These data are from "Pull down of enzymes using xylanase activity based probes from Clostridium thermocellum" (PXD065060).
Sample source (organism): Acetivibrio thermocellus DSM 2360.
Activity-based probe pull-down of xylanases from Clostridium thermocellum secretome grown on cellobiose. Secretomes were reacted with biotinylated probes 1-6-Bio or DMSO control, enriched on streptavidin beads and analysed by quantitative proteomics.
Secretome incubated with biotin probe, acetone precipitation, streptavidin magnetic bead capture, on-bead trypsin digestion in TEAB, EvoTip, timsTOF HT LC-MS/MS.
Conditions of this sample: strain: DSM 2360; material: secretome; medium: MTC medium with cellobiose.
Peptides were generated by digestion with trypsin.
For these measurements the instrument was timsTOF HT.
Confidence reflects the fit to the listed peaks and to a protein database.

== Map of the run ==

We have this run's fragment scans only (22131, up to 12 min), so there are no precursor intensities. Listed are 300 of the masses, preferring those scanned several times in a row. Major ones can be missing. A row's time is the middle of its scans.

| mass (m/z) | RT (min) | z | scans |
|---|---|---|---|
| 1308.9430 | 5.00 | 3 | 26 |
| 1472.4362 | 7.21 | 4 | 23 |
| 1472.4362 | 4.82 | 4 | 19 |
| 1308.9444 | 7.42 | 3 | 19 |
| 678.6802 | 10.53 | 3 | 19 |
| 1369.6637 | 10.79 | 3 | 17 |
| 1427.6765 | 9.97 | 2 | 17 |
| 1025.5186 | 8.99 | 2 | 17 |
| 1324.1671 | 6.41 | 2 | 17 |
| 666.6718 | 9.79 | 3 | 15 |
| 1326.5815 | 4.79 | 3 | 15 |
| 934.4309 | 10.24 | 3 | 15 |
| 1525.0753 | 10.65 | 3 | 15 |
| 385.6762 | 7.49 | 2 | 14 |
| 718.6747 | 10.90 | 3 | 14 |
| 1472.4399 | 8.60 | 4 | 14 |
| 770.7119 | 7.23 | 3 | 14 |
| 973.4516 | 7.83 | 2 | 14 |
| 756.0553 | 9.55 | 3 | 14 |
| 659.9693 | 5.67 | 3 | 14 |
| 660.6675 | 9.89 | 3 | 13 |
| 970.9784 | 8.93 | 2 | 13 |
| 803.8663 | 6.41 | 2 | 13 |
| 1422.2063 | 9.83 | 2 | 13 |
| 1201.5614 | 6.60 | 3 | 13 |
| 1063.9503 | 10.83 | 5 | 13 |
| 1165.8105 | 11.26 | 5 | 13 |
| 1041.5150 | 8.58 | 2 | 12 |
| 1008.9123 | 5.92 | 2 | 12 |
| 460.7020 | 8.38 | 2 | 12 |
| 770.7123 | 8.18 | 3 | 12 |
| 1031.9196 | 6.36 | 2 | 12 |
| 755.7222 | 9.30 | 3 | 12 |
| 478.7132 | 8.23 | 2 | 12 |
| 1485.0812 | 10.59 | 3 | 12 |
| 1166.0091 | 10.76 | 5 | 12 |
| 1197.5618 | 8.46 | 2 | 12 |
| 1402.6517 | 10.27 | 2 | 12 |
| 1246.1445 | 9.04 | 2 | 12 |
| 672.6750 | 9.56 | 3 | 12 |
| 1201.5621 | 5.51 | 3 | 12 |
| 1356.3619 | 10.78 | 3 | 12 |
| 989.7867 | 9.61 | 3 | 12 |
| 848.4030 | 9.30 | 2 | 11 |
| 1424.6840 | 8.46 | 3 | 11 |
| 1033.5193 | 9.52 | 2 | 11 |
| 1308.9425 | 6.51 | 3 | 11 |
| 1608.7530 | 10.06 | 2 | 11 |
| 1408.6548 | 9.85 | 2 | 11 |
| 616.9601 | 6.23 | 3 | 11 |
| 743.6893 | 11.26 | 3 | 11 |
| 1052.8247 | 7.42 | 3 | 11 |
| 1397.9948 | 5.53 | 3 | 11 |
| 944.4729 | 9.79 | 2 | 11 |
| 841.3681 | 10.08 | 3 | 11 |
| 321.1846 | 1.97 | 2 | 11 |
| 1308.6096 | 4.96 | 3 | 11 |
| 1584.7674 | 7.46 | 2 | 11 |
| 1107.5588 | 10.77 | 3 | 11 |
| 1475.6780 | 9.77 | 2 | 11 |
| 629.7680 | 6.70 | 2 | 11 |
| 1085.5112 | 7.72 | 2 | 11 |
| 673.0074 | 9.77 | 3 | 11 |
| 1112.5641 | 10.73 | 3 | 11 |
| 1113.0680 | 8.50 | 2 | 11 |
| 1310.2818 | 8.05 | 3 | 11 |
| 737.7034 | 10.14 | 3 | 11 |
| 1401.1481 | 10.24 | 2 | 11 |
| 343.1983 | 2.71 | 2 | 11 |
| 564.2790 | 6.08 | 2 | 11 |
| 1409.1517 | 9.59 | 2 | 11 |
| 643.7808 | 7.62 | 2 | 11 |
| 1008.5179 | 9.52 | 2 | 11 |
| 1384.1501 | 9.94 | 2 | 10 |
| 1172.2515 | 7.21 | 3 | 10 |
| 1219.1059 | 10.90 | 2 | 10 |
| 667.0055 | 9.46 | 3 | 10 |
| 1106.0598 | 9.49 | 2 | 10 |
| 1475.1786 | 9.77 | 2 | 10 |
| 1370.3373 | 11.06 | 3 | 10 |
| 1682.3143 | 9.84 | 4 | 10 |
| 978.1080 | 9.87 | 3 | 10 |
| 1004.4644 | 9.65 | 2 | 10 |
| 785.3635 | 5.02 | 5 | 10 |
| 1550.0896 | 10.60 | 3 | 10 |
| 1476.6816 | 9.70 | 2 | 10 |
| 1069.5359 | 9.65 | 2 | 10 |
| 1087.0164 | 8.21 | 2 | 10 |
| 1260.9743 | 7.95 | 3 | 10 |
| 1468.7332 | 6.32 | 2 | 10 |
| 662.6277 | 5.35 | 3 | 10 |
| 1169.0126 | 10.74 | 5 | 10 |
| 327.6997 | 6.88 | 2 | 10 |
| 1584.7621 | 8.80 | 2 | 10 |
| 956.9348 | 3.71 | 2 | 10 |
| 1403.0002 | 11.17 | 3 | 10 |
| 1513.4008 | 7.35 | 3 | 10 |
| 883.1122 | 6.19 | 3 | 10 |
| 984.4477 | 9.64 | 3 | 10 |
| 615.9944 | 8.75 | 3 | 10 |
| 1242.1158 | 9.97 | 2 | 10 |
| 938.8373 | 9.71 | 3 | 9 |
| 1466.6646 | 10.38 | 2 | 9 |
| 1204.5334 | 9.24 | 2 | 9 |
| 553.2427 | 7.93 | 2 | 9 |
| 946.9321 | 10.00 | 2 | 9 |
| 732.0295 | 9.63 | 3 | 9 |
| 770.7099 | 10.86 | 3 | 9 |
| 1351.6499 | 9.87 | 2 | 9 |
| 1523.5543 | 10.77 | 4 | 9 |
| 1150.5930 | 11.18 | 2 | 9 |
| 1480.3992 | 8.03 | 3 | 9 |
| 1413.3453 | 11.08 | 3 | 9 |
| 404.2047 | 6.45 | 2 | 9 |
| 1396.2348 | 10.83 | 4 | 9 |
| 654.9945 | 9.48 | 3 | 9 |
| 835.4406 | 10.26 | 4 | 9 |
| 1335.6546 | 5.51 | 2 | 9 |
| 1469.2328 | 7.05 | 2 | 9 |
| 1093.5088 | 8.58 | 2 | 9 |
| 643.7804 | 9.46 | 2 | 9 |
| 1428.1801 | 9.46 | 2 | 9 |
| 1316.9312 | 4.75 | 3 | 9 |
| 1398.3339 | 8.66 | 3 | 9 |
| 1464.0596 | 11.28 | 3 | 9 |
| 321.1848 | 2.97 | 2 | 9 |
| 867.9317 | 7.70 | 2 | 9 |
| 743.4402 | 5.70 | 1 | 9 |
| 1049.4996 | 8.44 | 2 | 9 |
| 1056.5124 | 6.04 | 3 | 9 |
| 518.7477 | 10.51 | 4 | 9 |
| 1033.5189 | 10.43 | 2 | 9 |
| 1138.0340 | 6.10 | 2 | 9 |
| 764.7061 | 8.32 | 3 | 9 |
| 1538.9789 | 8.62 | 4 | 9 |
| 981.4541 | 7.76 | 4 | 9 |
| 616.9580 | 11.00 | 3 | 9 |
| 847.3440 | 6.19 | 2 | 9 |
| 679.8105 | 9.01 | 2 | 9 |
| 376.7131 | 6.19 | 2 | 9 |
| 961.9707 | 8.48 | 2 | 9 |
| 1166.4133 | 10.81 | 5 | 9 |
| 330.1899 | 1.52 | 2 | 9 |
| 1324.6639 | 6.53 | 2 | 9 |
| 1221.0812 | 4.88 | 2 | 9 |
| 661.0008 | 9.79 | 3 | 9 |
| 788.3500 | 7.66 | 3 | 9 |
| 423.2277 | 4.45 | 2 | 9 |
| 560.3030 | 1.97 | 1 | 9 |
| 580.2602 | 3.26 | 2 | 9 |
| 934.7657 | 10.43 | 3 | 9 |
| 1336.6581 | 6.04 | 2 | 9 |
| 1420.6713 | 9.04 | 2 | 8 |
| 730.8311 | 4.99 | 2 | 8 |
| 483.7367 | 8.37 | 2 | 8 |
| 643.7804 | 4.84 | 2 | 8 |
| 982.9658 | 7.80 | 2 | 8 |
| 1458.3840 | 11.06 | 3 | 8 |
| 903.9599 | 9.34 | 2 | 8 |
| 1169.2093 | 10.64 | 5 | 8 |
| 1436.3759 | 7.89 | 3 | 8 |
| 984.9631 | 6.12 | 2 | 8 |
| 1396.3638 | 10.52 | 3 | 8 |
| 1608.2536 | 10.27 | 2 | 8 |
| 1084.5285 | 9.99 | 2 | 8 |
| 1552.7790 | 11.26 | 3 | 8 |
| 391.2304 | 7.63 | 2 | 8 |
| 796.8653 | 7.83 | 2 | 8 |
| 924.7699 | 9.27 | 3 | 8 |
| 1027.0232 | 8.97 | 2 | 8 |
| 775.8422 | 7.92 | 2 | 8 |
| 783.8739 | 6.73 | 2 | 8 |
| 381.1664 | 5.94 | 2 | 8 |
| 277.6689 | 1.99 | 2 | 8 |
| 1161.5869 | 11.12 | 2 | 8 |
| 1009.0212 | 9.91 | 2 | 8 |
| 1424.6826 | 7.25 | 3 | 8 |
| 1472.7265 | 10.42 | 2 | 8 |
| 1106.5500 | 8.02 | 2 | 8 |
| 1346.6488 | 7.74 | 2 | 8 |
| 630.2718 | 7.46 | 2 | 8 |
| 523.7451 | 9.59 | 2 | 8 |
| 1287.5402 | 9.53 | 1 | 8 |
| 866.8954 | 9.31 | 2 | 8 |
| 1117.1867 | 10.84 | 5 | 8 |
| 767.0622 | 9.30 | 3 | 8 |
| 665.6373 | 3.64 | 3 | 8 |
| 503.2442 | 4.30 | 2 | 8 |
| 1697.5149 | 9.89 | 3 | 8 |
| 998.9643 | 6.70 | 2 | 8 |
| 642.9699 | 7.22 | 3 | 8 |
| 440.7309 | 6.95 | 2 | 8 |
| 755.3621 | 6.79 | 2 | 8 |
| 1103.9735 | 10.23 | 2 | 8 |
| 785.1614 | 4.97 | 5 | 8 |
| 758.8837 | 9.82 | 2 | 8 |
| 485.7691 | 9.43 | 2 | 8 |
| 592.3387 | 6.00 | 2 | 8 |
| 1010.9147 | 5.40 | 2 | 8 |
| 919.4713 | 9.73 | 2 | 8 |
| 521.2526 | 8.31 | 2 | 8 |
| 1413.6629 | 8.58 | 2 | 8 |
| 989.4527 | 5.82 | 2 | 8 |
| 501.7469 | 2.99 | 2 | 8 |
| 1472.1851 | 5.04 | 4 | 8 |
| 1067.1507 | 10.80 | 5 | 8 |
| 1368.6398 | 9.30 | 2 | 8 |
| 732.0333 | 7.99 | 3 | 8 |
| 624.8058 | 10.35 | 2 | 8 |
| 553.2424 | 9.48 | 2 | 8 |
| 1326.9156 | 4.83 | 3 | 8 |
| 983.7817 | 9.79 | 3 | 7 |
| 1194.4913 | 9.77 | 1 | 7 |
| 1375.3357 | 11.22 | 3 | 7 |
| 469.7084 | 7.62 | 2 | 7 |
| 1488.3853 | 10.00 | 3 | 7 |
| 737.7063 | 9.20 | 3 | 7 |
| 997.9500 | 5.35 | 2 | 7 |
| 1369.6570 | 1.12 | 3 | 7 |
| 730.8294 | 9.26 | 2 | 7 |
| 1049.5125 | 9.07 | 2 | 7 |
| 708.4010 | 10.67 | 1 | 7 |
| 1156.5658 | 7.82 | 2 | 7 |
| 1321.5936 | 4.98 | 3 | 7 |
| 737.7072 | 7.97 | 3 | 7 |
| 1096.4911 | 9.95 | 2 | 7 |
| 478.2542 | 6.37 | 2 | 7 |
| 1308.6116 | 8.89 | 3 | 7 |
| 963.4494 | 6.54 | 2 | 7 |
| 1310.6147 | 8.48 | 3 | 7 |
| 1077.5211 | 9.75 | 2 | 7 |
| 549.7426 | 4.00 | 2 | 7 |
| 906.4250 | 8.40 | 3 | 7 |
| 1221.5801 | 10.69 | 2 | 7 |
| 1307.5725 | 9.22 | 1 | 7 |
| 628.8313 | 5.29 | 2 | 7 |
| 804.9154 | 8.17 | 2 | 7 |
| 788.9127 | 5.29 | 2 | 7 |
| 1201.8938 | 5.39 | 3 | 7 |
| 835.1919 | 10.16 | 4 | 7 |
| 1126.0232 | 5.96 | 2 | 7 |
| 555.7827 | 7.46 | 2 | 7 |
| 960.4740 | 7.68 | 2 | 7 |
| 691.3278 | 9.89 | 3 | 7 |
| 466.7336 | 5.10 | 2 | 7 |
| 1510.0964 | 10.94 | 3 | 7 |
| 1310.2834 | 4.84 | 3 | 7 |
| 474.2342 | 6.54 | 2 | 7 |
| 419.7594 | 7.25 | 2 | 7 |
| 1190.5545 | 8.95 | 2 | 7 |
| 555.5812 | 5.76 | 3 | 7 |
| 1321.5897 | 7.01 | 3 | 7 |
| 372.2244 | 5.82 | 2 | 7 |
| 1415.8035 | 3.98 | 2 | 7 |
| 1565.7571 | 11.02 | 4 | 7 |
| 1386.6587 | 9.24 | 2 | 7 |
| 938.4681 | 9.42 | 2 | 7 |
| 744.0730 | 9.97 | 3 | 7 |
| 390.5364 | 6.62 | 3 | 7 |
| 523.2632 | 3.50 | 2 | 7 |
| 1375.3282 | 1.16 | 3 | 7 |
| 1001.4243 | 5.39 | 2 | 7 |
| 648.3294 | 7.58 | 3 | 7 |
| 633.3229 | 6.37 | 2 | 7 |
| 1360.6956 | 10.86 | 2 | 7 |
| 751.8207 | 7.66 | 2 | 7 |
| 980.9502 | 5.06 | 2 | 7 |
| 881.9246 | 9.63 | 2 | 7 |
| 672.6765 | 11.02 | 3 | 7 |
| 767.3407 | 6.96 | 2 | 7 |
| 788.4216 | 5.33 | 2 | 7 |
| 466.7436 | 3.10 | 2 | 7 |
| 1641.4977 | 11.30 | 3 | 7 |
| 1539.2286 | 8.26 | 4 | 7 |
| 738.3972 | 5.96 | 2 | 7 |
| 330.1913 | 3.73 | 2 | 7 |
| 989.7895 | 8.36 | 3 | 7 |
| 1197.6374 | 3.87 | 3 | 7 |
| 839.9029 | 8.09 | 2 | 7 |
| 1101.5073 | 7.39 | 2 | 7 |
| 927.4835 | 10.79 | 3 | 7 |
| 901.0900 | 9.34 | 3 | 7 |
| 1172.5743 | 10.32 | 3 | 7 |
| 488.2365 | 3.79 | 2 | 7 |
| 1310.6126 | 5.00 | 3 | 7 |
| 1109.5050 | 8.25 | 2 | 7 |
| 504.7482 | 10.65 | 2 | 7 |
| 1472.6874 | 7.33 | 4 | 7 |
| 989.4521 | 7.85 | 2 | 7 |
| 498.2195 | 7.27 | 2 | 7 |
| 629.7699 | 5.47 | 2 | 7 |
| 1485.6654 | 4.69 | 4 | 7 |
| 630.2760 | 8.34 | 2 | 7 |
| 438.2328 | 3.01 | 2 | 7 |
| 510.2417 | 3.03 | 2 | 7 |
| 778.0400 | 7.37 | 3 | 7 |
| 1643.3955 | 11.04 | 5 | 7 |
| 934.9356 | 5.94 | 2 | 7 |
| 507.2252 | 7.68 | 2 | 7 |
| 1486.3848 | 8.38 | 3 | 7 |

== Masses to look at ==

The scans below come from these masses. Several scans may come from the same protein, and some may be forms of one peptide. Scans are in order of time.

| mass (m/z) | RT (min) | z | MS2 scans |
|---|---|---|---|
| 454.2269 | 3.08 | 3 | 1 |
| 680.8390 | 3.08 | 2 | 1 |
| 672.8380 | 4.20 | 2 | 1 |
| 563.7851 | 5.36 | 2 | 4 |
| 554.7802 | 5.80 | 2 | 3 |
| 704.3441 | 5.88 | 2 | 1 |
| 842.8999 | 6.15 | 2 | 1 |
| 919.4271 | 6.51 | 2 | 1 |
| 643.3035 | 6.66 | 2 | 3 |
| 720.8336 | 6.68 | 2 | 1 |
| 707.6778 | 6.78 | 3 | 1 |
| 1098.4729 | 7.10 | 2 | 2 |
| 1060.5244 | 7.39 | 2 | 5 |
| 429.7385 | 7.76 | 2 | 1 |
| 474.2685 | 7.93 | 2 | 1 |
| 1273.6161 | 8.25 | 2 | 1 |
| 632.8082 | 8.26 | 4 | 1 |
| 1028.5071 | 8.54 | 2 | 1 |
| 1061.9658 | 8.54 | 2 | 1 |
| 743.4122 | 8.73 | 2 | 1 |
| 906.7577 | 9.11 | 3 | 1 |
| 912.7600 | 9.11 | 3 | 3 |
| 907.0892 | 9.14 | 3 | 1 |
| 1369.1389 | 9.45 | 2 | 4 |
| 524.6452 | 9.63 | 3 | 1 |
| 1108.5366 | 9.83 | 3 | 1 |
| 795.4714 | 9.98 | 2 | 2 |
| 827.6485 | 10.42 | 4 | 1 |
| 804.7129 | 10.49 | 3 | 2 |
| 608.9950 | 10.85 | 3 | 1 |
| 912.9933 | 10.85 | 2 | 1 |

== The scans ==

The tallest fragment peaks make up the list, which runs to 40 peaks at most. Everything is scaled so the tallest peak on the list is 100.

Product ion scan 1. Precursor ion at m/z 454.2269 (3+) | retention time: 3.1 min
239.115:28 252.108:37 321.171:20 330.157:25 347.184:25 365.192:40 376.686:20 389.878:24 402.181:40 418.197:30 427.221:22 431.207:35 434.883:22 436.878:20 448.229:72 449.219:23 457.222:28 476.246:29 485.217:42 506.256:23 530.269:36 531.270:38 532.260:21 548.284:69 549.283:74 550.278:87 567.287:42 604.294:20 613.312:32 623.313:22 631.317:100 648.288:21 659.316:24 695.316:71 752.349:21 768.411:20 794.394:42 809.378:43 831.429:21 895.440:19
Peaks accounted for: 548.284 = y4, 695.316 = y5, 794.394 = y6, 895.440 = y7, 448.229 = y7++, 252.108 = b2, 365.192 = b3, 567.287 = b5, 530.269 = y4-H2O, 631.317 = y5-CH4SO, 347.184 = b3-H2O, 449.219 = b4-NH3, 549.283 = b5-H2O, 485.217 = int(VM(ox)TH)
Ranked matches:
- NHITTVM(ox)THYK (confident)
Protein: Endo-1,4-beta-xylanase Z (xynZ, P10478)

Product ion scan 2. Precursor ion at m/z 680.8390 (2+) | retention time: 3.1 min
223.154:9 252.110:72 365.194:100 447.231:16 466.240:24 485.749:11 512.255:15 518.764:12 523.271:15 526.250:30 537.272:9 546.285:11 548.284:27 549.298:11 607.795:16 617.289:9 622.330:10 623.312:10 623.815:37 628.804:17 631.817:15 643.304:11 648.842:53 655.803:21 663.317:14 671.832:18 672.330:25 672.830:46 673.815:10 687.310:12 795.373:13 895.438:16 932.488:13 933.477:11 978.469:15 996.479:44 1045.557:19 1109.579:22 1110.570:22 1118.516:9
Same neutral mass as scan 1, at another charge and at about the same time. Recurring here: scan 1's b2, b3, y4 and y7.
Peaks accounted for: 447.231 = y3, 548.284 = y4, 895.438 = y7, 996.479 = y8, 1109.579 = y9, 623.815 = y10++, 252.110 = b2, 365.194 = b3, 466.240 = b4, 526.250 = b9++, 607.795 = b10++, 932.488 = y8-CH4SO, 978.469 = y8-H2O, 546.285 = y9-H2O++, 795.373 = b7-H2O, 648.842 = prec-CH4SO++, 671.832 = prec-H2O++, 672.330 = prec-NH3++
Ranked matches:
- NHITTVM(ox)THYK (confident)
Protein: Endo-1,4-beta-xylanase Z (xynZ, P10478)

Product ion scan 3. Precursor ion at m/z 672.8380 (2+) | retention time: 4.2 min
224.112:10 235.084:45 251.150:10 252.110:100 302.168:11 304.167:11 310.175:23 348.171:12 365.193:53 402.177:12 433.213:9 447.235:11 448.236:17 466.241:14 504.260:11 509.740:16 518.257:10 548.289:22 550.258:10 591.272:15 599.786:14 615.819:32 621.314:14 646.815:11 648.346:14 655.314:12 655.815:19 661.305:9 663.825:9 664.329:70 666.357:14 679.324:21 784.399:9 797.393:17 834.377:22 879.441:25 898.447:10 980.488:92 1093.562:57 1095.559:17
Compared with scan 1, this peptide measures about 16.00 Da lighter. The peaks in common include that scan's b2, b3 and y4. Moved by the same mass: scan 1's y5 to 679.324, y7 to 879.441.
Peaks accounted for: 310.175 = y2, 447.235 = y3, 548.289 = y4, 679.324 = y5, 879.441 = y7, 980.488 = y8, 1093.562 = y9, 615.819 = y10++, 252.110 = b2, 365.193 = b3, 466.241 = b4, 666.357 = b6, 797.393 = b7, 898.447 = b8, 518.257 = b9++, 599.786 = b10++, 661.305 = y5-H2O, 235.084 = b2-NH3, 348.171 = b3-NH3, 448.236 = b4-H2O, 550.258 = b5-NH3, 648.346 = b6-H2O, 509.740 = b9-NH3++, 591.272 = b10-NH3++, 224.112 = a2, 664.329 = prec-NH3++, 251.150 = int(HI), 402.177 = int(THY), 433.213 = int(TTVM)
Ranked matches:
- NHITTVMTHYK (confident)
Protein: Endo-1,4-beta-xylanase Z (xynZ, P10478)

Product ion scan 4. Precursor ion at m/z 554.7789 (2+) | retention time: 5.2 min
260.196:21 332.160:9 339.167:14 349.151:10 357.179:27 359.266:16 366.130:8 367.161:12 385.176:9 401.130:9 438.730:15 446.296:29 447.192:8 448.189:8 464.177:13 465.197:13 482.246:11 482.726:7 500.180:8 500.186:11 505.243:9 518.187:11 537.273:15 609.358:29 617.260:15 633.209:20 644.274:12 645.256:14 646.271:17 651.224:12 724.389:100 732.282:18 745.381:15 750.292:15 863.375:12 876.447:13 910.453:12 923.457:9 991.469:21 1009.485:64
Peaks accounted for: 260.196 = y2, 359.266 = y3, 446.296 = y4, 609.358 = y5, 724.389 = y6, 1009.485 = y9, 505.243 = y9++, 385.176 = b4, 750.292 = b7, 876.447 = y8-H2O, 438.730 = y8-H2O++, 991.469 = y9-H2O, 367.161 = b4-H2O, 645.256 = b6-H2O, 732.282 = b7-H2O, 357.179 = a4, 366.130 = int(DYS), 401.130 = int(DS(-h2o)TD), 465.197 = int(DYSV)
Ranked matches:
- VDS(-h2o)TDYSVLK (tentative)
- VDST(-h2o)DYSVLK (tentative)
- VD(-h2o)STDYSVLK (doubtful)
Same sequence; the site is what is uncertain.
Protein: Endo-1,4-beta-xylanase Z (xynZ, P10478)

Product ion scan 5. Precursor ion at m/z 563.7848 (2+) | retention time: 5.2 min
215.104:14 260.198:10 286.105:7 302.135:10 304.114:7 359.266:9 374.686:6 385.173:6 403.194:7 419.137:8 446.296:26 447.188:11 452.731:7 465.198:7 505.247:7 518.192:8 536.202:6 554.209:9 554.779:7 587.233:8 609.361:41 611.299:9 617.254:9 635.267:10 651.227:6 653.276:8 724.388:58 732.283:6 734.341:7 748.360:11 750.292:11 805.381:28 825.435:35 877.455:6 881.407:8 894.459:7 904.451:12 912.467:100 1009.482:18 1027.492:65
Peaks accounted for: 260.198 = y2, 359.266 = y3, 446.296 = y4, 609.361 = y5, 724.388 = y6, 825.435 = y7, 912.467 = y8, 1027.492 = y9, 215.104 = b2, 302.135 = b3, 894.459 = y8-H2O, 1009.482 = y9-H2O, 505.247 = y9-H2O++, 385.173 = b4-H2O, 750.292 = b7-H2O, 554.779 = prec-H2O++, 286.105 = int(DST-H2O), 304.114 = int(DST), 465.198 = int(DYSV)
Ranked matches:
- VDSTDYSVLK (confident)
Protein: Endo-1,4-beta-xylanase Z (xynZ, P10478)

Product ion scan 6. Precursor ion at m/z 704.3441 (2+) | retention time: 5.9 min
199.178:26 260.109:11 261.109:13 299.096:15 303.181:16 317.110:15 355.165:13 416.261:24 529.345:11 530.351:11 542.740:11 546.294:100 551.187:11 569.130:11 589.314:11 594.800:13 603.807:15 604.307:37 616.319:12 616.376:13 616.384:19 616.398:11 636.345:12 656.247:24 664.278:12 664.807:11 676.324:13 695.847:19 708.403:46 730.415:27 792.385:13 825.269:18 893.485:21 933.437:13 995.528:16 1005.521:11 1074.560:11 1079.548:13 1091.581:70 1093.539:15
Peaks accounted for: 303.181 = y2, 416.261 = y3, 529.345 = y4, 616.376 = y5, 730.415 = y6, 893.485 = y7, 1091.581 = y9, 546.294 = y9++, 603.807 = y10++, 317.110 = b3, 1074.560 = y9-NH3, 594.800 = y10-H2O++, 299.096 = b3-H2O, 676.324 = int(PTYNSI)
Ranked matches:
- NSDPTYNSILQR (confident)
Protein: Endo-1,4-beta-xylanase Z (xynZ, P10478)

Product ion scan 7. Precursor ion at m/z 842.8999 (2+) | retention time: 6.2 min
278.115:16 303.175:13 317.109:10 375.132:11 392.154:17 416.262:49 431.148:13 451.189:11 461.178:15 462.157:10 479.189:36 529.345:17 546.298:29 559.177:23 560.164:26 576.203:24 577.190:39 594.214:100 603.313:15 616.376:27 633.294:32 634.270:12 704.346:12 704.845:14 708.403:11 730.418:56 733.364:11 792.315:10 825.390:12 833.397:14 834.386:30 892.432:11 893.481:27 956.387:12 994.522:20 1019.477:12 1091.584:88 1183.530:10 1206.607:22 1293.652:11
Against scan 6, this peptide measures about 277.11 Da heavier. The peaks in common include scan 6's y2, y3, y4, y5, y6, y7, y9 and y9++. Moved by the same mass: that scan's b3 to 594.214 (b5 here).
Peaks accounted for: 303.175 = y2, 416.262 = y3, 529.345 = y4, 616.376 = y5, 730.418 = y6, 893.481 = y7, 994.522 = y8, 1091.584 = y9, 546.298 = y9++, 1206.607 = y10, 1293.652 = y11, 704.346 = y12++, 278.115 = b2, 392.154 = b3, 479.189 = b4, 594.214 = b5, 792.315 = b7, 375.132 = b3-NH3, 461.178 = b4-H2O, 462.157 = b4-NH3, 576.203 = b5-H2O, 577.190 = b5-NH3, 834.386 = prec-NH3++, 317.109 = int(NSD), 431.148 = int(NNSD), 704.845 = y12++ isotope
Ranked matches:
- YNNSDPTYNSILQR (confident)
Protein: Endo-1,4-beta-xylanase Z (xynZ, P10478)

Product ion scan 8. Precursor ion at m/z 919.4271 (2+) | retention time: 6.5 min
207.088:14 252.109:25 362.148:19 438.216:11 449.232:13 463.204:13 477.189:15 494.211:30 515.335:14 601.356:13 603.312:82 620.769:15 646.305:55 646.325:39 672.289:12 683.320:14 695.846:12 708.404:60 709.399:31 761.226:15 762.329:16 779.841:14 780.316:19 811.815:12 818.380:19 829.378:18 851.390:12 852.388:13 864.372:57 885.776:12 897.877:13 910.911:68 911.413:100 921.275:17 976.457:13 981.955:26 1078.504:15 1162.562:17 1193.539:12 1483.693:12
Peaks accounted for: 646.305 = y5, 252.109 = b2, 494.211 = b4, 864.372 = b7, 1078.504 = b9, 910.911 = prec-NH3++, 911.413 = prec-NH3++ isotope
Ranked matches:
- HNQNPSWLTNGNWNR (leaning)
Protein: Endo-1,4-beta-xylanase Z (xynZ, P10478), if the peptide is right

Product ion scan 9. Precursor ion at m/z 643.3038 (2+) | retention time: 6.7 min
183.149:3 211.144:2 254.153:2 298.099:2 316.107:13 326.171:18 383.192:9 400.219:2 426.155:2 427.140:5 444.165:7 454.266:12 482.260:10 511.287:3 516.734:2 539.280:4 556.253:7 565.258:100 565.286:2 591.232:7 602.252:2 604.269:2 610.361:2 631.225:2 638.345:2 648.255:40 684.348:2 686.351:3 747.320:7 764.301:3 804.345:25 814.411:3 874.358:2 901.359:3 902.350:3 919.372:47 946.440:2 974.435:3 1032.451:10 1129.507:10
Peaks accounted for: 316.107 = y2, 444.165 = y3, 591.232 = y4, 648.255 = y5, 747.320 = y6, 804.345 = y7, 919.372 = y8, 1032.451 = y9, 516.734 = y9++, 1129.507 = y10, 565.258 = y10++, 254.153 = b3, 482.260 = b5, 539.280 = b6, 638.345 = b7, 298.099 = y2-H2O, 426.155 = y3-H2O, 427.140 = y3-NH3, 631.225 = y5-NH3, 901.359 = y8-H2O, 902.350 = y8-NH3, 556.253 = y10-H2O++, 454.266 = a5, 511.287 = a6, 183.149 = int(PI-CO), 211.144 = int(PI), 326.171 = int(PID), 383.192 = int(PIDG)
Ranked matches:
- GVPIDGVGFQC(cam)H (confident)
Protein: Endo-1,4-beta-xylanase Z (xynZ, P10478)

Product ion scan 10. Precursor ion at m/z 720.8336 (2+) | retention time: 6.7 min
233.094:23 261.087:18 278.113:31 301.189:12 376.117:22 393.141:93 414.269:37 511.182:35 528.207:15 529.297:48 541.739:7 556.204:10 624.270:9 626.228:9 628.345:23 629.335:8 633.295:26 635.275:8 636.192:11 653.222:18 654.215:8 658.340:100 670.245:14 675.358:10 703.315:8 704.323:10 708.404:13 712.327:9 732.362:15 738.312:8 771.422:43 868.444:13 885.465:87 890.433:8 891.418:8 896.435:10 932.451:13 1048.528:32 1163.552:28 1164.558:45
Peaks accounted for: 301.189 = y3, 414.269 = y4, 529.297 = y5, 658.340 = y6, 771.422 = y7, 885.465 = y8, 1048.528 = y9, 1163.552 = y10, 278.113 = b2, 393.141 = b3, 556.204 = b4, 670.245 = b5, 868.444 = y8-NH3, 261.087 = b2-NH3, 376.117 = b3-NH3, 653.222 = b5-NH3, 528.207 = a4, 712.327 = prec-NH3++
Ranked matches:
- YNDYNIEDLGPK (confident)
Protein: Endo-1,4-beta-xylanase Z (xynZ, P10478)

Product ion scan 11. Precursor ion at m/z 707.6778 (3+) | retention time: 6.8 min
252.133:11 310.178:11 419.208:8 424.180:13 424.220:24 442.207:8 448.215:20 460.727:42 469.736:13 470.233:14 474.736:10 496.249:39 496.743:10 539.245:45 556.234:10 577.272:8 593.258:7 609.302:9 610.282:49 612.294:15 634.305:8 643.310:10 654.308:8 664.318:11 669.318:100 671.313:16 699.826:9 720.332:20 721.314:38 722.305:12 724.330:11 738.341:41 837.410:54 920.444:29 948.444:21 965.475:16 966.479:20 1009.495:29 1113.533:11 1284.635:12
Peaks accounted for: 310.178 = y2, 424.220 = y3, 539.245 = y4, 610.282 = y5, 738.341 = y6, 419.208 = y7++, 965.475 = y8, 669.318 = b6, 837.410 = b8, 1009.495 = b10, 593.258 = y5-NH3, 721.314 = y6-NH3, 948.444 = y8-NH3, 634.305 = y11-NH3++, 920.444 = b9-H2O, 448.215 = int(TAFQ), 556.234 = int(PQSEN)
Ranked matches:
- IPQSENPATAFQVQAN(deam)NYK (fairly confident)
- IPQSENPATAFQVQANN(deam)YK (doubtful)
Same sequence; the site is what is uncertain.
Protein: Endo-1,4-beta-xylanase Z (xynZ, P10478)

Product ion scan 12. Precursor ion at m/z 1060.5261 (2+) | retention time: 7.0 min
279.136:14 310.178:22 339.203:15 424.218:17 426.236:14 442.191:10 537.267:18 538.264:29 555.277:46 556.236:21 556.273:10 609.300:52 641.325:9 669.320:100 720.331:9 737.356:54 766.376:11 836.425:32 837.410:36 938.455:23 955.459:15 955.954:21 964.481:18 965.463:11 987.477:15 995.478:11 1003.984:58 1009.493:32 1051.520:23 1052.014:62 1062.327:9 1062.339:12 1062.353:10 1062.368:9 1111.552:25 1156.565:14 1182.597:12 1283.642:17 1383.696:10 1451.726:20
Relative to scan 11, the neutral mass is about 0.97 Da lighter. Recurring here: that scan's b6, b8, b10, y2 and y3. Moved by the same mass: scan 11's y4 to 538.264, y5 to 609.300, y6 to 737.356, y8 to 964.481.
Peaks accounted for: 310.178 = y2, 424.218 = y3, 538.264 = y4, 609.300 = y5, 737.356 = y6, 836.425 = y7, 964.481 = y8, 1111.552 = y9, 556.273 = y9++, 1182.597 = y10, 1283.642 = y11, 1451.726 = y13, 955.459 = y17++, 1003.984 = y18++, 339.203 = b3, 426.236 = b4, 555.277 = b5, 669.320 = b6, 766.376 = b7, 837.410 = b8, 938.455 = b9, 1009.493 = b10, 1156.565 = b11, 1383.696 = b13, 720.331 = y6-NH3, 995.478 = y18-NH3++, 537.267 = b5-H2O, 641.325 = a6, 1051.520 = prec-H2O++, 1052.014 = prec-NH3++, 442.191 = int(PQSE), 556.236 = int(PQSEN), 955.954 = y17++ isotope
Ranked matches:
- IPQSENPATAFQVQANNYK (confident)
Protein: Endo-1,4-beta-xylanase Z (xynZ, P10478)

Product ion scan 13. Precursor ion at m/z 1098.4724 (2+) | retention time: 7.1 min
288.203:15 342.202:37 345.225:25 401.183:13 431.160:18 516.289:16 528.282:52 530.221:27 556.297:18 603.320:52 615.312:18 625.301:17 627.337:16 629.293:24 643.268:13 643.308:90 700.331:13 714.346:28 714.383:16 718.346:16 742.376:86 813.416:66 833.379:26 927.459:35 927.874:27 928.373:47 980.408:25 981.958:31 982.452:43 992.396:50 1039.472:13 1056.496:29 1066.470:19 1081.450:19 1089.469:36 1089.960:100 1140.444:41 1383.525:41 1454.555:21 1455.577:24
Peaks accounted for: 288.203 = y2, 345.225 = y3, 516.289 = y5, 603.320 = y6, 718.346 = y7, 833.379 = y8, 980.408 = y9, 1140.444 = y10, 1383.525 = y12, 1454.555 = y13, 927.874 = y16++, 992.396 = y17++, 342.202 = b3, 528.282 = b4, 643.308 = b5, 742.376 = b6, 813.416 = b7, 927.459 = b8, 1056.496 = b9, 700.331 = y7-H2O, 625.301 = b5-H2O, 1039.472 = b9-NH3, 615.312 = a5, 714.383 = a6, 1066.470 = prec-CH4SO++, 1089.469 = prec-H2O++, 1089.960 = prec-NH3++, 401.183 = int(WDV), 431.160 = int(EWD), 530.221 = int(VEWD), 928.373 = y16++ isotope
Ranked matches:
- IVEWDVANEC(cam)M(ox)DDSGNGLR (confident)
Protein: Endo-1,4-beta-xylanase Z (xynZ, P10478)

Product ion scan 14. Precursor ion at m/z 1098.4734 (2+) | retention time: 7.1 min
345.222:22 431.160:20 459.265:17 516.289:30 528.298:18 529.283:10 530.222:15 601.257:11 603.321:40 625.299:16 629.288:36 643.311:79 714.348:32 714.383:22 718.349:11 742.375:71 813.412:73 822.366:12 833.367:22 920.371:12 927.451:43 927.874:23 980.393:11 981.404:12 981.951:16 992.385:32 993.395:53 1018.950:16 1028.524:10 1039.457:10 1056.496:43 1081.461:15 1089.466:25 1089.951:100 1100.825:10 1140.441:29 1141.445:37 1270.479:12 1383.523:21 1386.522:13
Same precursor as scan 13 and at about the same time. Recurring here: scan 13's y6, y7, y8, y9, y10, y12, y16++ and y17++.
Peaks accounted for: 345.222 = y3, 459.265 = y4, 516.289 = y5, 603.321 = y6, 718.349 = y7, 833.367 = y8, 980.393 = y9, 1140.441 = y10, 1383.523 = y12, 927.874 = y16++, 992.385 = y17++, 643.311 = b5, 742.375 = b6, 813.412 = b7, 927.451 = b8, 1056.496 = b9, 625.299 = b5-H2O, 1039.457 = b9-NH3, 714.383 = a6, 1089.466 = prec-H2O++, 1089.951 = prec-NH3++, 530.222 = int(VEWD), 981.404 = y9 isotope, 1141.445 = y10 isotope
Ranked matches:
- IVEWDVANEC(cam)M(ox)DDSGNGLR (confident)
Protein: Endo-1,4-beta-xylanase Z (xynZ, P10478)

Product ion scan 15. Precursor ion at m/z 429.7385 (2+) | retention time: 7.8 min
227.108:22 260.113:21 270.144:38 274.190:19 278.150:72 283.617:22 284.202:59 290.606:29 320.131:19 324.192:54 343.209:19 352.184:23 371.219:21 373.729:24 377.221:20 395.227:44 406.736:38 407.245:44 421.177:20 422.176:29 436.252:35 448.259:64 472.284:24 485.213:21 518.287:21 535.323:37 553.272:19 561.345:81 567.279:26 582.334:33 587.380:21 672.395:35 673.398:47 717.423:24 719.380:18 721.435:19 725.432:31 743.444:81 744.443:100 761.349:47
Peaks accounted for: 278.150 = y2, 377.221 = y3, 448.259 = y4, 561.345 = y5, 743.444 = y7, 725.432 = y7-H2O, 270.144 = a3
Ranked matches:
- DS(-h2o)LLAVMK (leaning)
- D(-h2o)SLLAVMK (doubtful)
Same sequence; the site is what is uncertain.
Protein: Endo-1,4-beta-xylanase Z (xynZ, P10478)

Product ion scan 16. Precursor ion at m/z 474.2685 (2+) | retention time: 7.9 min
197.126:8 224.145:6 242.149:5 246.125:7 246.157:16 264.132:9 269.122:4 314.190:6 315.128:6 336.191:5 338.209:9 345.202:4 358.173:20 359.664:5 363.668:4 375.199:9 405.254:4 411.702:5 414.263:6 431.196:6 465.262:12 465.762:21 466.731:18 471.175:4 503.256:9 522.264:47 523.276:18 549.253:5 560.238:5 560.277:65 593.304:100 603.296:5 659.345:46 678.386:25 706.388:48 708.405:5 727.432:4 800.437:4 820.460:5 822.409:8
Peaks accounted for: 375.199 = y3, 522.264 = y4, 593.304 = y5, 706.388 = y6, 242.149 = b2, 358.173 = y3-NH3, 338.209 = b3-NH3, 465.262 = prec-H2O++, 465.762 = prec-NH3++
Ranked matches:
- QLLAFAER (confident)
Protein: Endo-1,4-beta-xylanase Z (xynZ, P10478)

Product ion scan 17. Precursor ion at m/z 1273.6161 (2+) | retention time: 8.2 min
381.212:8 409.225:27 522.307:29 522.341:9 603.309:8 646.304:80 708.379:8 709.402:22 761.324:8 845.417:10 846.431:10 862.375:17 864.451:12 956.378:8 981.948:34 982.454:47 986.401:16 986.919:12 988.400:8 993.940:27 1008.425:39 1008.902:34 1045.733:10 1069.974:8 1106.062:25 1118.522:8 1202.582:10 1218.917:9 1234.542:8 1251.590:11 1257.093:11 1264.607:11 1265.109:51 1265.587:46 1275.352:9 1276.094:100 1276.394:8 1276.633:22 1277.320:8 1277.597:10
Peaks accounted for: -
Ranked matches: no reliable match

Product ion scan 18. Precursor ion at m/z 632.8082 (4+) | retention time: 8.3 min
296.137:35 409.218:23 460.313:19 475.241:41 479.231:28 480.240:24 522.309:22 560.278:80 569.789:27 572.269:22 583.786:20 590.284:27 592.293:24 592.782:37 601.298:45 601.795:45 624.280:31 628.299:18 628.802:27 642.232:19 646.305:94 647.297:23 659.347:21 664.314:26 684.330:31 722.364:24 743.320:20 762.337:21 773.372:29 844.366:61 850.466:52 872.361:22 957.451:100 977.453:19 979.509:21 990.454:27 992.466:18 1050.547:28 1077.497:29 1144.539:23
Peaks accounted for: 475.241 = y3, 646.305 = y5, 743.320 = y6, 844.366 = y7, 957.451 = y8, 479.231 = y8++, 572.269 = y9++, 664.314 = y11++, 296.137 = b3, 409.218 = b4, 522.309 = b5, 480.240 = b8++, 601.298 = b10++, 628.299 = b16+++, 592.293 = b10-H2O++, 592.782 = b10-NH3++, 684.330 = b12-H2O++, 601.795 = b10++ isotope
Ranked matches:
- GHTLIWHNQNPSWLTN(-nh3)GNWNR (leaning)
Protein: Endo-1,4-beta-xylanase Z (xynZ, P10478), if the peptide is right

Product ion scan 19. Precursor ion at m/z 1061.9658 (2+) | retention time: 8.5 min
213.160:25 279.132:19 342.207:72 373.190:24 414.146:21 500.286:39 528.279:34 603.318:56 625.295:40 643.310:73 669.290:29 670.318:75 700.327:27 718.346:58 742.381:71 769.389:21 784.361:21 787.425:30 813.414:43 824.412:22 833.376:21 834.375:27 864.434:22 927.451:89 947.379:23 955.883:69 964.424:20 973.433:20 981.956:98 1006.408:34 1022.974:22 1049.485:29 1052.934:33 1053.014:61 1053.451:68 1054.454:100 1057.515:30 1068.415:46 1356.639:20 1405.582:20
Against scan 13, the neutral mass is about 73.01 Da lighter. Recurring here: that scan's b4, b5, b6, b7, b8, y6, y7 and y8. Shifted by that mass, divided by the ion's charge: that scan's y17++ to 955.883.
Peaks accounted for: 603.318 = y6, 718.346 = y7, 833.376 = y8, 964.424 = y9, 955.883 = y17++, 213.160 = b2, 342.207 = b3, 528.279 = b4, 643.310 = b5, 742.381 = b6, 813.414 = b7, 927.451 = b8, 1405.582 = b12, 700.327 = y7-H2O, 947.379 = y9-NH3, 625.295 = b5-H2O, 500.286 = a4, 1053.451 = prec-NH3++
Ranked matches:
- IVEWDVANECMDDSGNGLR (confident)
Protein: Endo-1,4-beta-xylanase Z (xynZ, P10478)

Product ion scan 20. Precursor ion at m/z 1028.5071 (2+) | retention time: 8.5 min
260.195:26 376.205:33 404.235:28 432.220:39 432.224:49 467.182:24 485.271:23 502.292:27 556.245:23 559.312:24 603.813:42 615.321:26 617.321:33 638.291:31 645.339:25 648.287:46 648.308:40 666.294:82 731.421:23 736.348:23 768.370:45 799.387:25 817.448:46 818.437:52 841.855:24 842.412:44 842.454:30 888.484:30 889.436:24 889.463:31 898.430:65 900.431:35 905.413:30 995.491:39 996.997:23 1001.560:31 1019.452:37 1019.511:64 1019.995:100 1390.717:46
Peaks accounted for: 260.195 = y2, 502.292 = y4, 617.321 = y5, 817.448 = y7, 888.484 = y8, 1001.560 = y9, 1390.717 = y12, 898.430 = y16++, 432.224 = b4, 666.294 = b6, 485.271 = y4-NH3, 889.436 = y16-H2O++, 648.287 = b6-H2O, 638.291 = a6, 1019.511 = prec-H2O++, 1019.995 = prec-NH3++
Ranked matches:
- FINGM(ox)SPEYLASIDQNIK (confident)
Protein: Endo-1,4-beta-xylanase Z (xynZ, P10478)

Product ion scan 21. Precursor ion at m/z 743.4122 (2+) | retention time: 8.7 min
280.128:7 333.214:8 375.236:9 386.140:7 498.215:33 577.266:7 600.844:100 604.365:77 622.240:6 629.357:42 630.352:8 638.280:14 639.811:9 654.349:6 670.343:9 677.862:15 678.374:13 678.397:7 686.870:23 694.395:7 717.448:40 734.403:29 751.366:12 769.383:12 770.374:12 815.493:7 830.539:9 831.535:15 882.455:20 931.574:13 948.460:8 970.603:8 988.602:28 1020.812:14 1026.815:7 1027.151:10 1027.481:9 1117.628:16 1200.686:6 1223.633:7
Peaks accounted for: 333.214 = y3, 604.365 = y6, 717.448 = y7, 830.539 = y8, 931.574 = y9, 988.602 = y10, 1200.686 = y12, 600.844 = y12++, 629.357 = y13++, 686.870 = y14++, 498.215 = b5, 769.383 = b8, 882.455 = b9, 970.603 = y10-H2O, 677.862 = y14-H2O++, 638.280 = b7-H2O, 751.366 = b8-H2O, 1223.633 = b13-NH3, 734.403 = prec-H2O++
Ranked matches:
- LN(deam)GPN(deam)GTLIGTLSVK (confident)
Protein: Endo-1,4-beta-xylanase Z (xynZ, P10478)

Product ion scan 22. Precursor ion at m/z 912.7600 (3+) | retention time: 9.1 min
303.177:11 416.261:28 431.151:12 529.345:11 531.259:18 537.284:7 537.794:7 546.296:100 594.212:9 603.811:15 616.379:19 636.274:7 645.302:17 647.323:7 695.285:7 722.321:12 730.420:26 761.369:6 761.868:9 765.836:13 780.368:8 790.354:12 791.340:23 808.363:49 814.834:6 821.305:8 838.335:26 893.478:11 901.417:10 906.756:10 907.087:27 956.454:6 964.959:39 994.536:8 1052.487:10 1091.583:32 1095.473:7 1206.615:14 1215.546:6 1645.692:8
Compared with scan 7, this peptide measures about 1051.47 Da heavier. Shared peaks include scan 7's y4, y5, y6, y7, y8, y9, y9++ and y10. Moved by the same mass: that scan's b5 to 1645.692 (b14 here).
Peaks accounted for: 303.177 = y2, 416.261 = y3, 529.345 = y4, 616.379 = y5, 730.420 = y6, 893.478 = y7, 994.536 = y8, 1091.583 = y9, 546.296 = y9++, 1206.615 = y10, 603.811 = y10++, 647.323 = y11++, 761.369 = y13++, 964.959 = y16++, 531.259 = b5, 645.302 = b6, 808.363 = b7, 1052.487 = b9, 1215.546 = b10, 1645.692 = b14, 537.284 = y9-H2O++, 956.454 = y16-NH3++, 790.354 = b7-H2O, 791.340 = b7-NH3, 780.368 = a7, 906.756 = prec-H2O+++, 907.087 = prec-NH3+++, 431.151 = int(NNSD), 636.274 = int(PFYNN), 761.868 = y13++ isotope
Ranked matches:
- IGTC(cam)VNYPFYNNSDPTYNSILQR (confident)
Protein: Endo-1,4-beta-xylanase Z (xynZ, P10478)

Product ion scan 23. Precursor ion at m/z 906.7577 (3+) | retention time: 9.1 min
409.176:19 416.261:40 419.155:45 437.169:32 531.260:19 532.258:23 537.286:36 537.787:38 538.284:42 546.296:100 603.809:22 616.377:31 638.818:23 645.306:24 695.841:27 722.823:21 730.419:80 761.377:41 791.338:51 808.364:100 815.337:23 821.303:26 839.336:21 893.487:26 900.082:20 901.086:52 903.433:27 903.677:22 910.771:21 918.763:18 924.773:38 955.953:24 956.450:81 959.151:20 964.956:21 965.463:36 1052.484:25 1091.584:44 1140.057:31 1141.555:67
Peaks accounted for: -
Ranked matches: not identified

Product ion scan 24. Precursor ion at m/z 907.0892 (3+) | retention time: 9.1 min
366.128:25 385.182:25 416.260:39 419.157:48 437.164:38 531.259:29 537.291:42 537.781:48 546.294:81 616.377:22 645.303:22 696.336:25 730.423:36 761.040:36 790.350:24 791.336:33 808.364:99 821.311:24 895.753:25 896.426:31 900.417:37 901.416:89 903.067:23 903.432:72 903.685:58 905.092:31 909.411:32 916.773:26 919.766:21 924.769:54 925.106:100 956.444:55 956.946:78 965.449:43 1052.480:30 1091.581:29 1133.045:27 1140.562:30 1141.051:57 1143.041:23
Peaks accounted for: 416.260 = y3, 616.377 = y5, 730.423 = y6, 1091.581 = y9, 546.294 = y9++, 956.444 = y16++, 531.259 = b5, 645.303 = b6, 808.364 = b7, 1052.480 = b9, 537.291 = y9-H2O++, 537.781 = y9-NH3++, 790.350 = b7-H2O, 791.336 = b7-NH3, 901.416 = prec-NH3+++, 956.946 = y16++ isotope
Ranked matches:
- IGTC(cam)VNYPFYN(-nh3)NSDPTYNSILQR (doubtful)
- IGTC(cam)VNYPFYNN(-nh3)SDPTYNSILQR (doubtful)
Same sequence; the site is what is uncertain.
Protein: Endo-1,4-beta-xylanase Z (xynZ, P10478), if the peptide is right

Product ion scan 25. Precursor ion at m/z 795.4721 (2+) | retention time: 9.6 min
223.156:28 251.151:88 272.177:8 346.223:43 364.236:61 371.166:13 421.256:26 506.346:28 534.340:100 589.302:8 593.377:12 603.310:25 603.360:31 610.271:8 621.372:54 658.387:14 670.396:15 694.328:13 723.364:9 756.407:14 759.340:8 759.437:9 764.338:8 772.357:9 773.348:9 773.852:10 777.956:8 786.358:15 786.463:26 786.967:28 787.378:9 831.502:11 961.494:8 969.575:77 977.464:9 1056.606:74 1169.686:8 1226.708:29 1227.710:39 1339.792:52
Peaks accounted for: 658.387 = y6, 759.437 = y7, 969.575 = y9, 1056.606 = y10, 1169.686 = y11, 1226.708 = y12, 1339.792 = y13, 670.396 = y13++, 251.151 = b2, 364.236 = b3, 421.256 = b4, 534.340 = b5, 621.372 = b6, 831.502 = b8, 346.223 = b3-H2O, 603.360 = b6-H2O, 223.156 = a2, 506.346 = a5, 593.377 = a6, 786.463 = prec-H2O++, 786.967 = prec-H2O++ isotope, 1227.710 = y12 isotope
Ranked matches:
- HLLGISPLTGEALLR (confident)
Protein: Endo-1,4-beta-xylanase Z (xynZ, P10478)

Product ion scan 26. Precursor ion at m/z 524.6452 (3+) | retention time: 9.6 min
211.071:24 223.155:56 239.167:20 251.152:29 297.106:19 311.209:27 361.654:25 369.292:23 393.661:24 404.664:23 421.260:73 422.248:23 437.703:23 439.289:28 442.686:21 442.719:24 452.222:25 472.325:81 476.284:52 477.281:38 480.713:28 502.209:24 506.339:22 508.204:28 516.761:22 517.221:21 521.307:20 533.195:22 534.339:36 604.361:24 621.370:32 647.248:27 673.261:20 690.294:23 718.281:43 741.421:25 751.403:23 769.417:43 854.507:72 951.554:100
Peaks accounted for: 472.325 = y4, 741.421 = y7, 854.507 = y8, 951.554 = y9, 476.284 = y9++, 251.152 = b2, 421.260 = b4, 534.339 = b5, 621.370 = b6, 223.155 = a2
Ranked matches:
- HLLGISPLTGE(-h2o)ALLR (tentative)
- HLLGISPLT(-h2o)GEALLR (tentative)
Same sequence; the site is what is uncertain.
Protein: Endo-1,4-beta-xylanase Z (xynZ, P10478)

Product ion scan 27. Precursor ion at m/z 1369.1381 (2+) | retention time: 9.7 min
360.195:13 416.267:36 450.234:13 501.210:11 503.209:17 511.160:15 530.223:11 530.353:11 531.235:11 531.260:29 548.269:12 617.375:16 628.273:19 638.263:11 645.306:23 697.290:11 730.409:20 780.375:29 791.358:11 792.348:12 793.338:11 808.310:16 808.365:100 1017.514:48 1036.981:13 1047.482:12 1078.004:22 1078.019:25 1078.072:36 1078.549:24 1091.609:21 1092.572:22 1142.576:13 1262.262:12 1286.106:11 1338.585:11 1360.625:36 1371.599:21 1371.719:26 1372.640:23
Peaks accounted for: -
Ranked matches: none found

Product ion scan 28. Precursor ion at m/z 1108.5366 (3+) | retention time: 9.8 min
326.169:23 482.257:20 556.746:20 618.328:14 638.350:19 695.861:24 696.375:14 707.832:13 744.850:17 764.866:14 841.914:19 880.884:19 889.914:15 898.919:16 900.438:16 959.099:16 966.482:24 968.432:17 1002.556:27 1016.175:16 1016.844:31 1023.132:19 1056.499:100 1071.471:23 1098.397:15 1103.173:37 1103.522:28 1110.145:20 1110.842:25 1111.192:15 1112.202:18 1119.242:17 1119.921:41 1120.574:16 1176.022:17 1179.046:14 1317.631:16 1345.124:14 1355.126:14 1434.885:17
Peaks accounted for: 695.861 = y12++, 482.257 = b5, 638.350 = b7, 707.832 = b13++, 889.914 = y16-NH3++, 1071.471 = b20-NH3++, 1345.124 = b25-NH3++
Ranked matches:
- GVPIDGVGFQC(cam)HFINGM(ox)SPEYLASIDQNIK selected as M+1 (doubtful)
- GVPIDGVGFQC(cam)HFIN(deam)GM(ox)SPEYLASIDQNIK (doubtful)
Protein: Endo-1,4-beta-xylanase Z (xynZ, P10478), if the peptide is right

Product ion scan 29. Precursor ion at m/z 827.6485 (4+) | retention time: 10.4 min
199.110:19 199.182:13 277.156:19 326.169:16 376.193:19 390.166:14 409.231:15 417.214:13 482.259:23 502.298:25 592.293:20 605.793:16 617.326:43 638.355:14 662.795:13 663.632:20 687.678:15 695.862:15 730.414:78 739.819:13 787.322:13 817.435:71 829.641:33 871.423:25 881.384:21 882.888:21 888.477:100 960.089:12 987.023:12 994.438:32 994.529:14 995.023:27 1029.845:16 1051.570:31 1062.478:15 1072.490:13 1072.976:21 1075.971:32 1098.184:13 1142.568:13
Against scan 20, the neutral mass is about 1251.57 Da heavier. The peaks in common include scan 20's y4, y5, y7 and y8.
Peaks accounted for: 502.298 = y4, 617.326 = y5, 730.414 = y6, 817.435 = y7, 409.231 = y7++, 888.477 = y8, 695.862 = y12++, 482.259 = b5, 638.355 = b7, 1072.490 = b20++, 277.156 = int(YL), 326.169 = int(PID), 390.166 = int(PEY)
Ranked matches:
- GVPIDGVGFQC(cam)HFIN(deam)GMSPEYLASIDQNIK (leaning)
- GVPIDGVGFQC(cam)HFINGMSPEYLASIDQNIK selected as M+1 (doubtful)
Protein: Endo-1,4-beta-xylanase Z (xynZ, P10478)

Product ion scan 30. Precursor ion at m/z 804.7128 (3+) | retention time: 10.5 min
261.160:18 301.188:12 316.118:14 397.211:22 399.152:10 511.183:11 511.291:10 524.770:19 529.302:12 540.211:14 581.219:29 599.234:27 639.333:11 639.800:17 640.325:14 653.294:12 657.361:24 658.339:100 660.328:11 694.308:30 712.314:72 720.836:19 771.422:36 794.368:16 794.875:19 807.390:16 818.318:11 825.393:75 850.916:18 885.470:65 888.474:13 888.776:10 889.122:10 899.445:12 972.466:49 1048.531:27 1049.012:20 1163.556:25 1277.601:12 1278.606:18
Relative to scan 10, this peptide measures about 971.46 Da heavier. Recurring here: that scan's y3, y5, y6, y7, y8, y9 and y10.
Peaks accounted for: 301.188 = y3, 529.302 = y5, 658.339 = y6, 771.422 = y7, 885.470 = y8, 1048.531 = y9, 524.770 = y9++, 1163.556 = y10, 1277.601 = y11, 720.836 = y12++, 794.368 = y13++, 850.916 = y14++, 1049.012 = y18++, 316.118 = b3, 599.234 = b6, 712.314 = b7, 825.393 = b8, 972.466 = b9, 511.291 = y5-H2O, 640.325 = y6-H2O, 581.219 = b6-H2O, 694.308 = b7-H2O, 807.390 = b8-H2O, 261.160 = int(LF), 397.211 = int(PDAL), 399.152 = int(ADPD), 540.211 = int(FYND), 657.361 = int(PDALLF), 794.875 = y13++ isotope, 1278.606 = y11 isotope
Ranked matches:
- EADPDALLFYNDYNIEDLGPK (confident)
Protein: Endo-1,4-beta-xylanase Z (xynZ, P10478)

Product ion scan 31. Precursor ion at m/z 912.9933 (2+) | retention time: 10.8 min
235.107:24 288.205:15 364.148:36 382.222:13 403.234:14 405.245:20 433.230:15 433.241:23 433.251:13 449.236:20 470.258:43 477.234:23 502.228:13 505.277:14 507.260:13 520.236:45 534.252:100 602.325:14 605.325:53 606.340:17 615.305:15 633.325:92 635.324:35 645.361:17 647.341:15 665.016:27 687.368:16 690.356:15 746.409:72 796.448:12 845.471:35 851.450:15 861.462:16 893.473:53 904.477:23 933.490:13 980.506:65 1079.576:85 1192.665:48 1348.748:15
Peaks accounted for: 288.205 = y2, 403.234 = y3, 645.361 = y5, 893.473 = y7, 980.506 = y8, 1192.665 = y10, 1348.748 = y12, 235.107 = b2, 364.148 = b3, 477.234 = b4, 534.252 = b5, 633.325 = b6, 746.409 = b7, 845.471 = b8, 1079.576 = b10, 615.305 = b6-H2O, 449.236 = a4, 605.325 = a6, 904.477 = prec-NH3++
Ranked matches:
- YAEIGVIVSFTEIDIR (confident)
Protein: Endo-1,4-beta-xylanase Z (xynZ, P10478)

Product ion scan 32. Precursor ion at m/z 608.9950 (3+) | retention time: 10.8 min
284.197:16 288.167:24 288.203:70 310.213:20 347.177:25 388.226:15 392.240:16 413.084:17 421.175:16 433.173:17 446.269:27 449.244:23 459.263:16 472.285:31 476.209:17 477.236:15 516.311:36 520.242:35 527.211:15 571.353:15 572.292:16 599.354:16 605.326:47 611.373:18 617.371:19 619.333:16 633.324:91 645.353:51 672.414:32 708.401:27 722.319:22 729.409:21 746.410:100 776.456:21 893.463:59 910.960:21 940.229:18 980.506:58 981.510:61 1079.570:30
The same neutral mass as scan 31, in a different charge state and at about the same time. The peaks in common include that scan's b4, b6, b7, b10, y2, y5, y7 and y8.
Peaks accounted for: 288.203 = y2, 516.311 = y4, 645.353 = y5, 893.463 = y7, 980.506 = y8, 477.236 = b4, 633.324 = b6, 746.410 = b7, 1079.570 = b10, 605.326 = a6, 981.510 = y8 isotope
Ranked matches:
- YAEIGVIVSFTEIDIR (confident)
Protein: Endo-1,4-beta-xylanase Z (xynZ, P10478)

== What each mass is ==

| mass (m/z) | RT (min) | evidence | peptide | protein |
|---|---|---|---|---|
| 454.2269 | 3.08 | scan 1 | NHITTVM(ox)THYK | xynZ |
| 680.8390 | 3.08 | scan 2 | NHITTVM(ox)THYK | xynZ |
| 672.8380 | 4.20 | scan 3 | NHITTVMTHYK | xynZ |
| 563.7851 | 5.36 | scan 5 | VDSTDYSVLK | xynZ |
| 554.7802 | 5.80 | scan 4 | VDS(-h2o)TDYSVLK (site uncertain) | xynZ |
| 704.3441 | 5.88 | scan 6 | NSDPTYNSILQR | xynZ |
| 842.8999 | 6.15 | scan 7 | YNNSDPTYNSILQR | xynZ |
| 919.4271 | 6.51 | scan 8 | HNQNPSWLTNGNWNR (uncertain) | xynZ, if the peptide is right |
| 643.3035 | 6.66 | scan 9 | GVPIDGVGFQC(cam)H | xynZ |
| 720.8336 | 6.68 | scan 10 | YNDYNIEDLGPK | xynZ |
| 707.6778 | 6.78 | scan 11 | IPQSENPATAFQVQAN(deam)NYK (site uncertain) | xynZ |
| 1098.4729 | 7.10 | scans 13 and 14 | IVEWDVANEC(cam)M(ox)DDSGNGLR | xynZ |
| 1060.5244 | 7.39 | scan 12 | IPQSENPATAFQVQANNYK | xynZ |
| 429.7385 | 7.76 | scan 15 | DS(-h2o)LLAVMK (site uncertain) | xynZ |
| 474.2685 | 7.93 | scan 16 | QLLAFAER | xynZ |
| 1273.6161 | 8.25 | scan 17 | not assigned | - |
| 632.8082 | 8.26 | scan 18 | GHTLIWHNQNPSWLTN(-nh3)GNWNR (uncertain) | xynZ, if the peptide is right |
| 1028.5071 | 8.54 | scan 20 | FINGM(ox)SPEYLASIDQNIK | xynZ |
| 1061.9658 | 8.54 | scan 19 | IVEWDVANECMDDSGNGLR | xynZ |
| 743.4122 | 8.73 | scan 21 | LN(deam)GPN(deam)GTLIGTLSVK | xynZ |
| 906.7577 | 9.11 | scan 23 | not assigned | - |
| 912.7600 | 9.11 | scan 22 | IGTC(cam)VNYPFYNNSDPTYNSILQR | xynZ |
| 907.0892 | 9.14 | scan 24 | IGTC(cam)VNYPFYN(-nh3)NSDPTYNSILQR (only a guess) | xynZ, if the peptide is right |
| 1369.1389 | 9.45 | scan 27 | not assigned | - |
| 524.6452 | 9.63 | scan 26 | HLLGISPLTGE(-h2o)ALLR (site uncertain) | xynZ |
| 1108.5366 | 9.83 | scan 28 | GVPIDGVGFQC(cam)HFINGM(ox)SPEYLASIDQNIK selected as M+1 (only a guess) | xynZ, if the peptide is right |
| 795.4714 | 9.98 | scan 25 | HLLGISPLTGEALLR | xynZ |
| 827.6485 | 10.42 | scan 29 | GVPIDGVGFQC(cam)HFIN(deam)GMSPEYLASIDQNIK (modification uncertain) | xynZ |
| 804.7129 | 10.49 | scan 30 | EADPDALLFYNDYNIEDLGPK | xynZ |
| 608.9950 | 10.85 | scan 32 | YAEIGVIVSFTEIDIR | xynZ |
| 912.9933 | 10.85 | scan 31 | YAEIGVIVSFTEIDIR | xynZ |

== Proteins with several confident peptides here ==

- Scans 1, 2, 3, 4, 5, 6, 7, 9, 10, 11, 12, 13, 14, 15, 16, 19, 20, 21, 22, 25, 26, 29, 30, 31 and 32: 17 peptides of Endo-1,4-beta-xylanase Z (xynZ, P10478). These scans cover residues 366-380, 448-462, 471-480, 529-551, 581-588, 616-634, 637-655, 677-697, 712-741 and 743-777 of its 837 residues. Scans 8, 18, 24 and 28 may belong here too.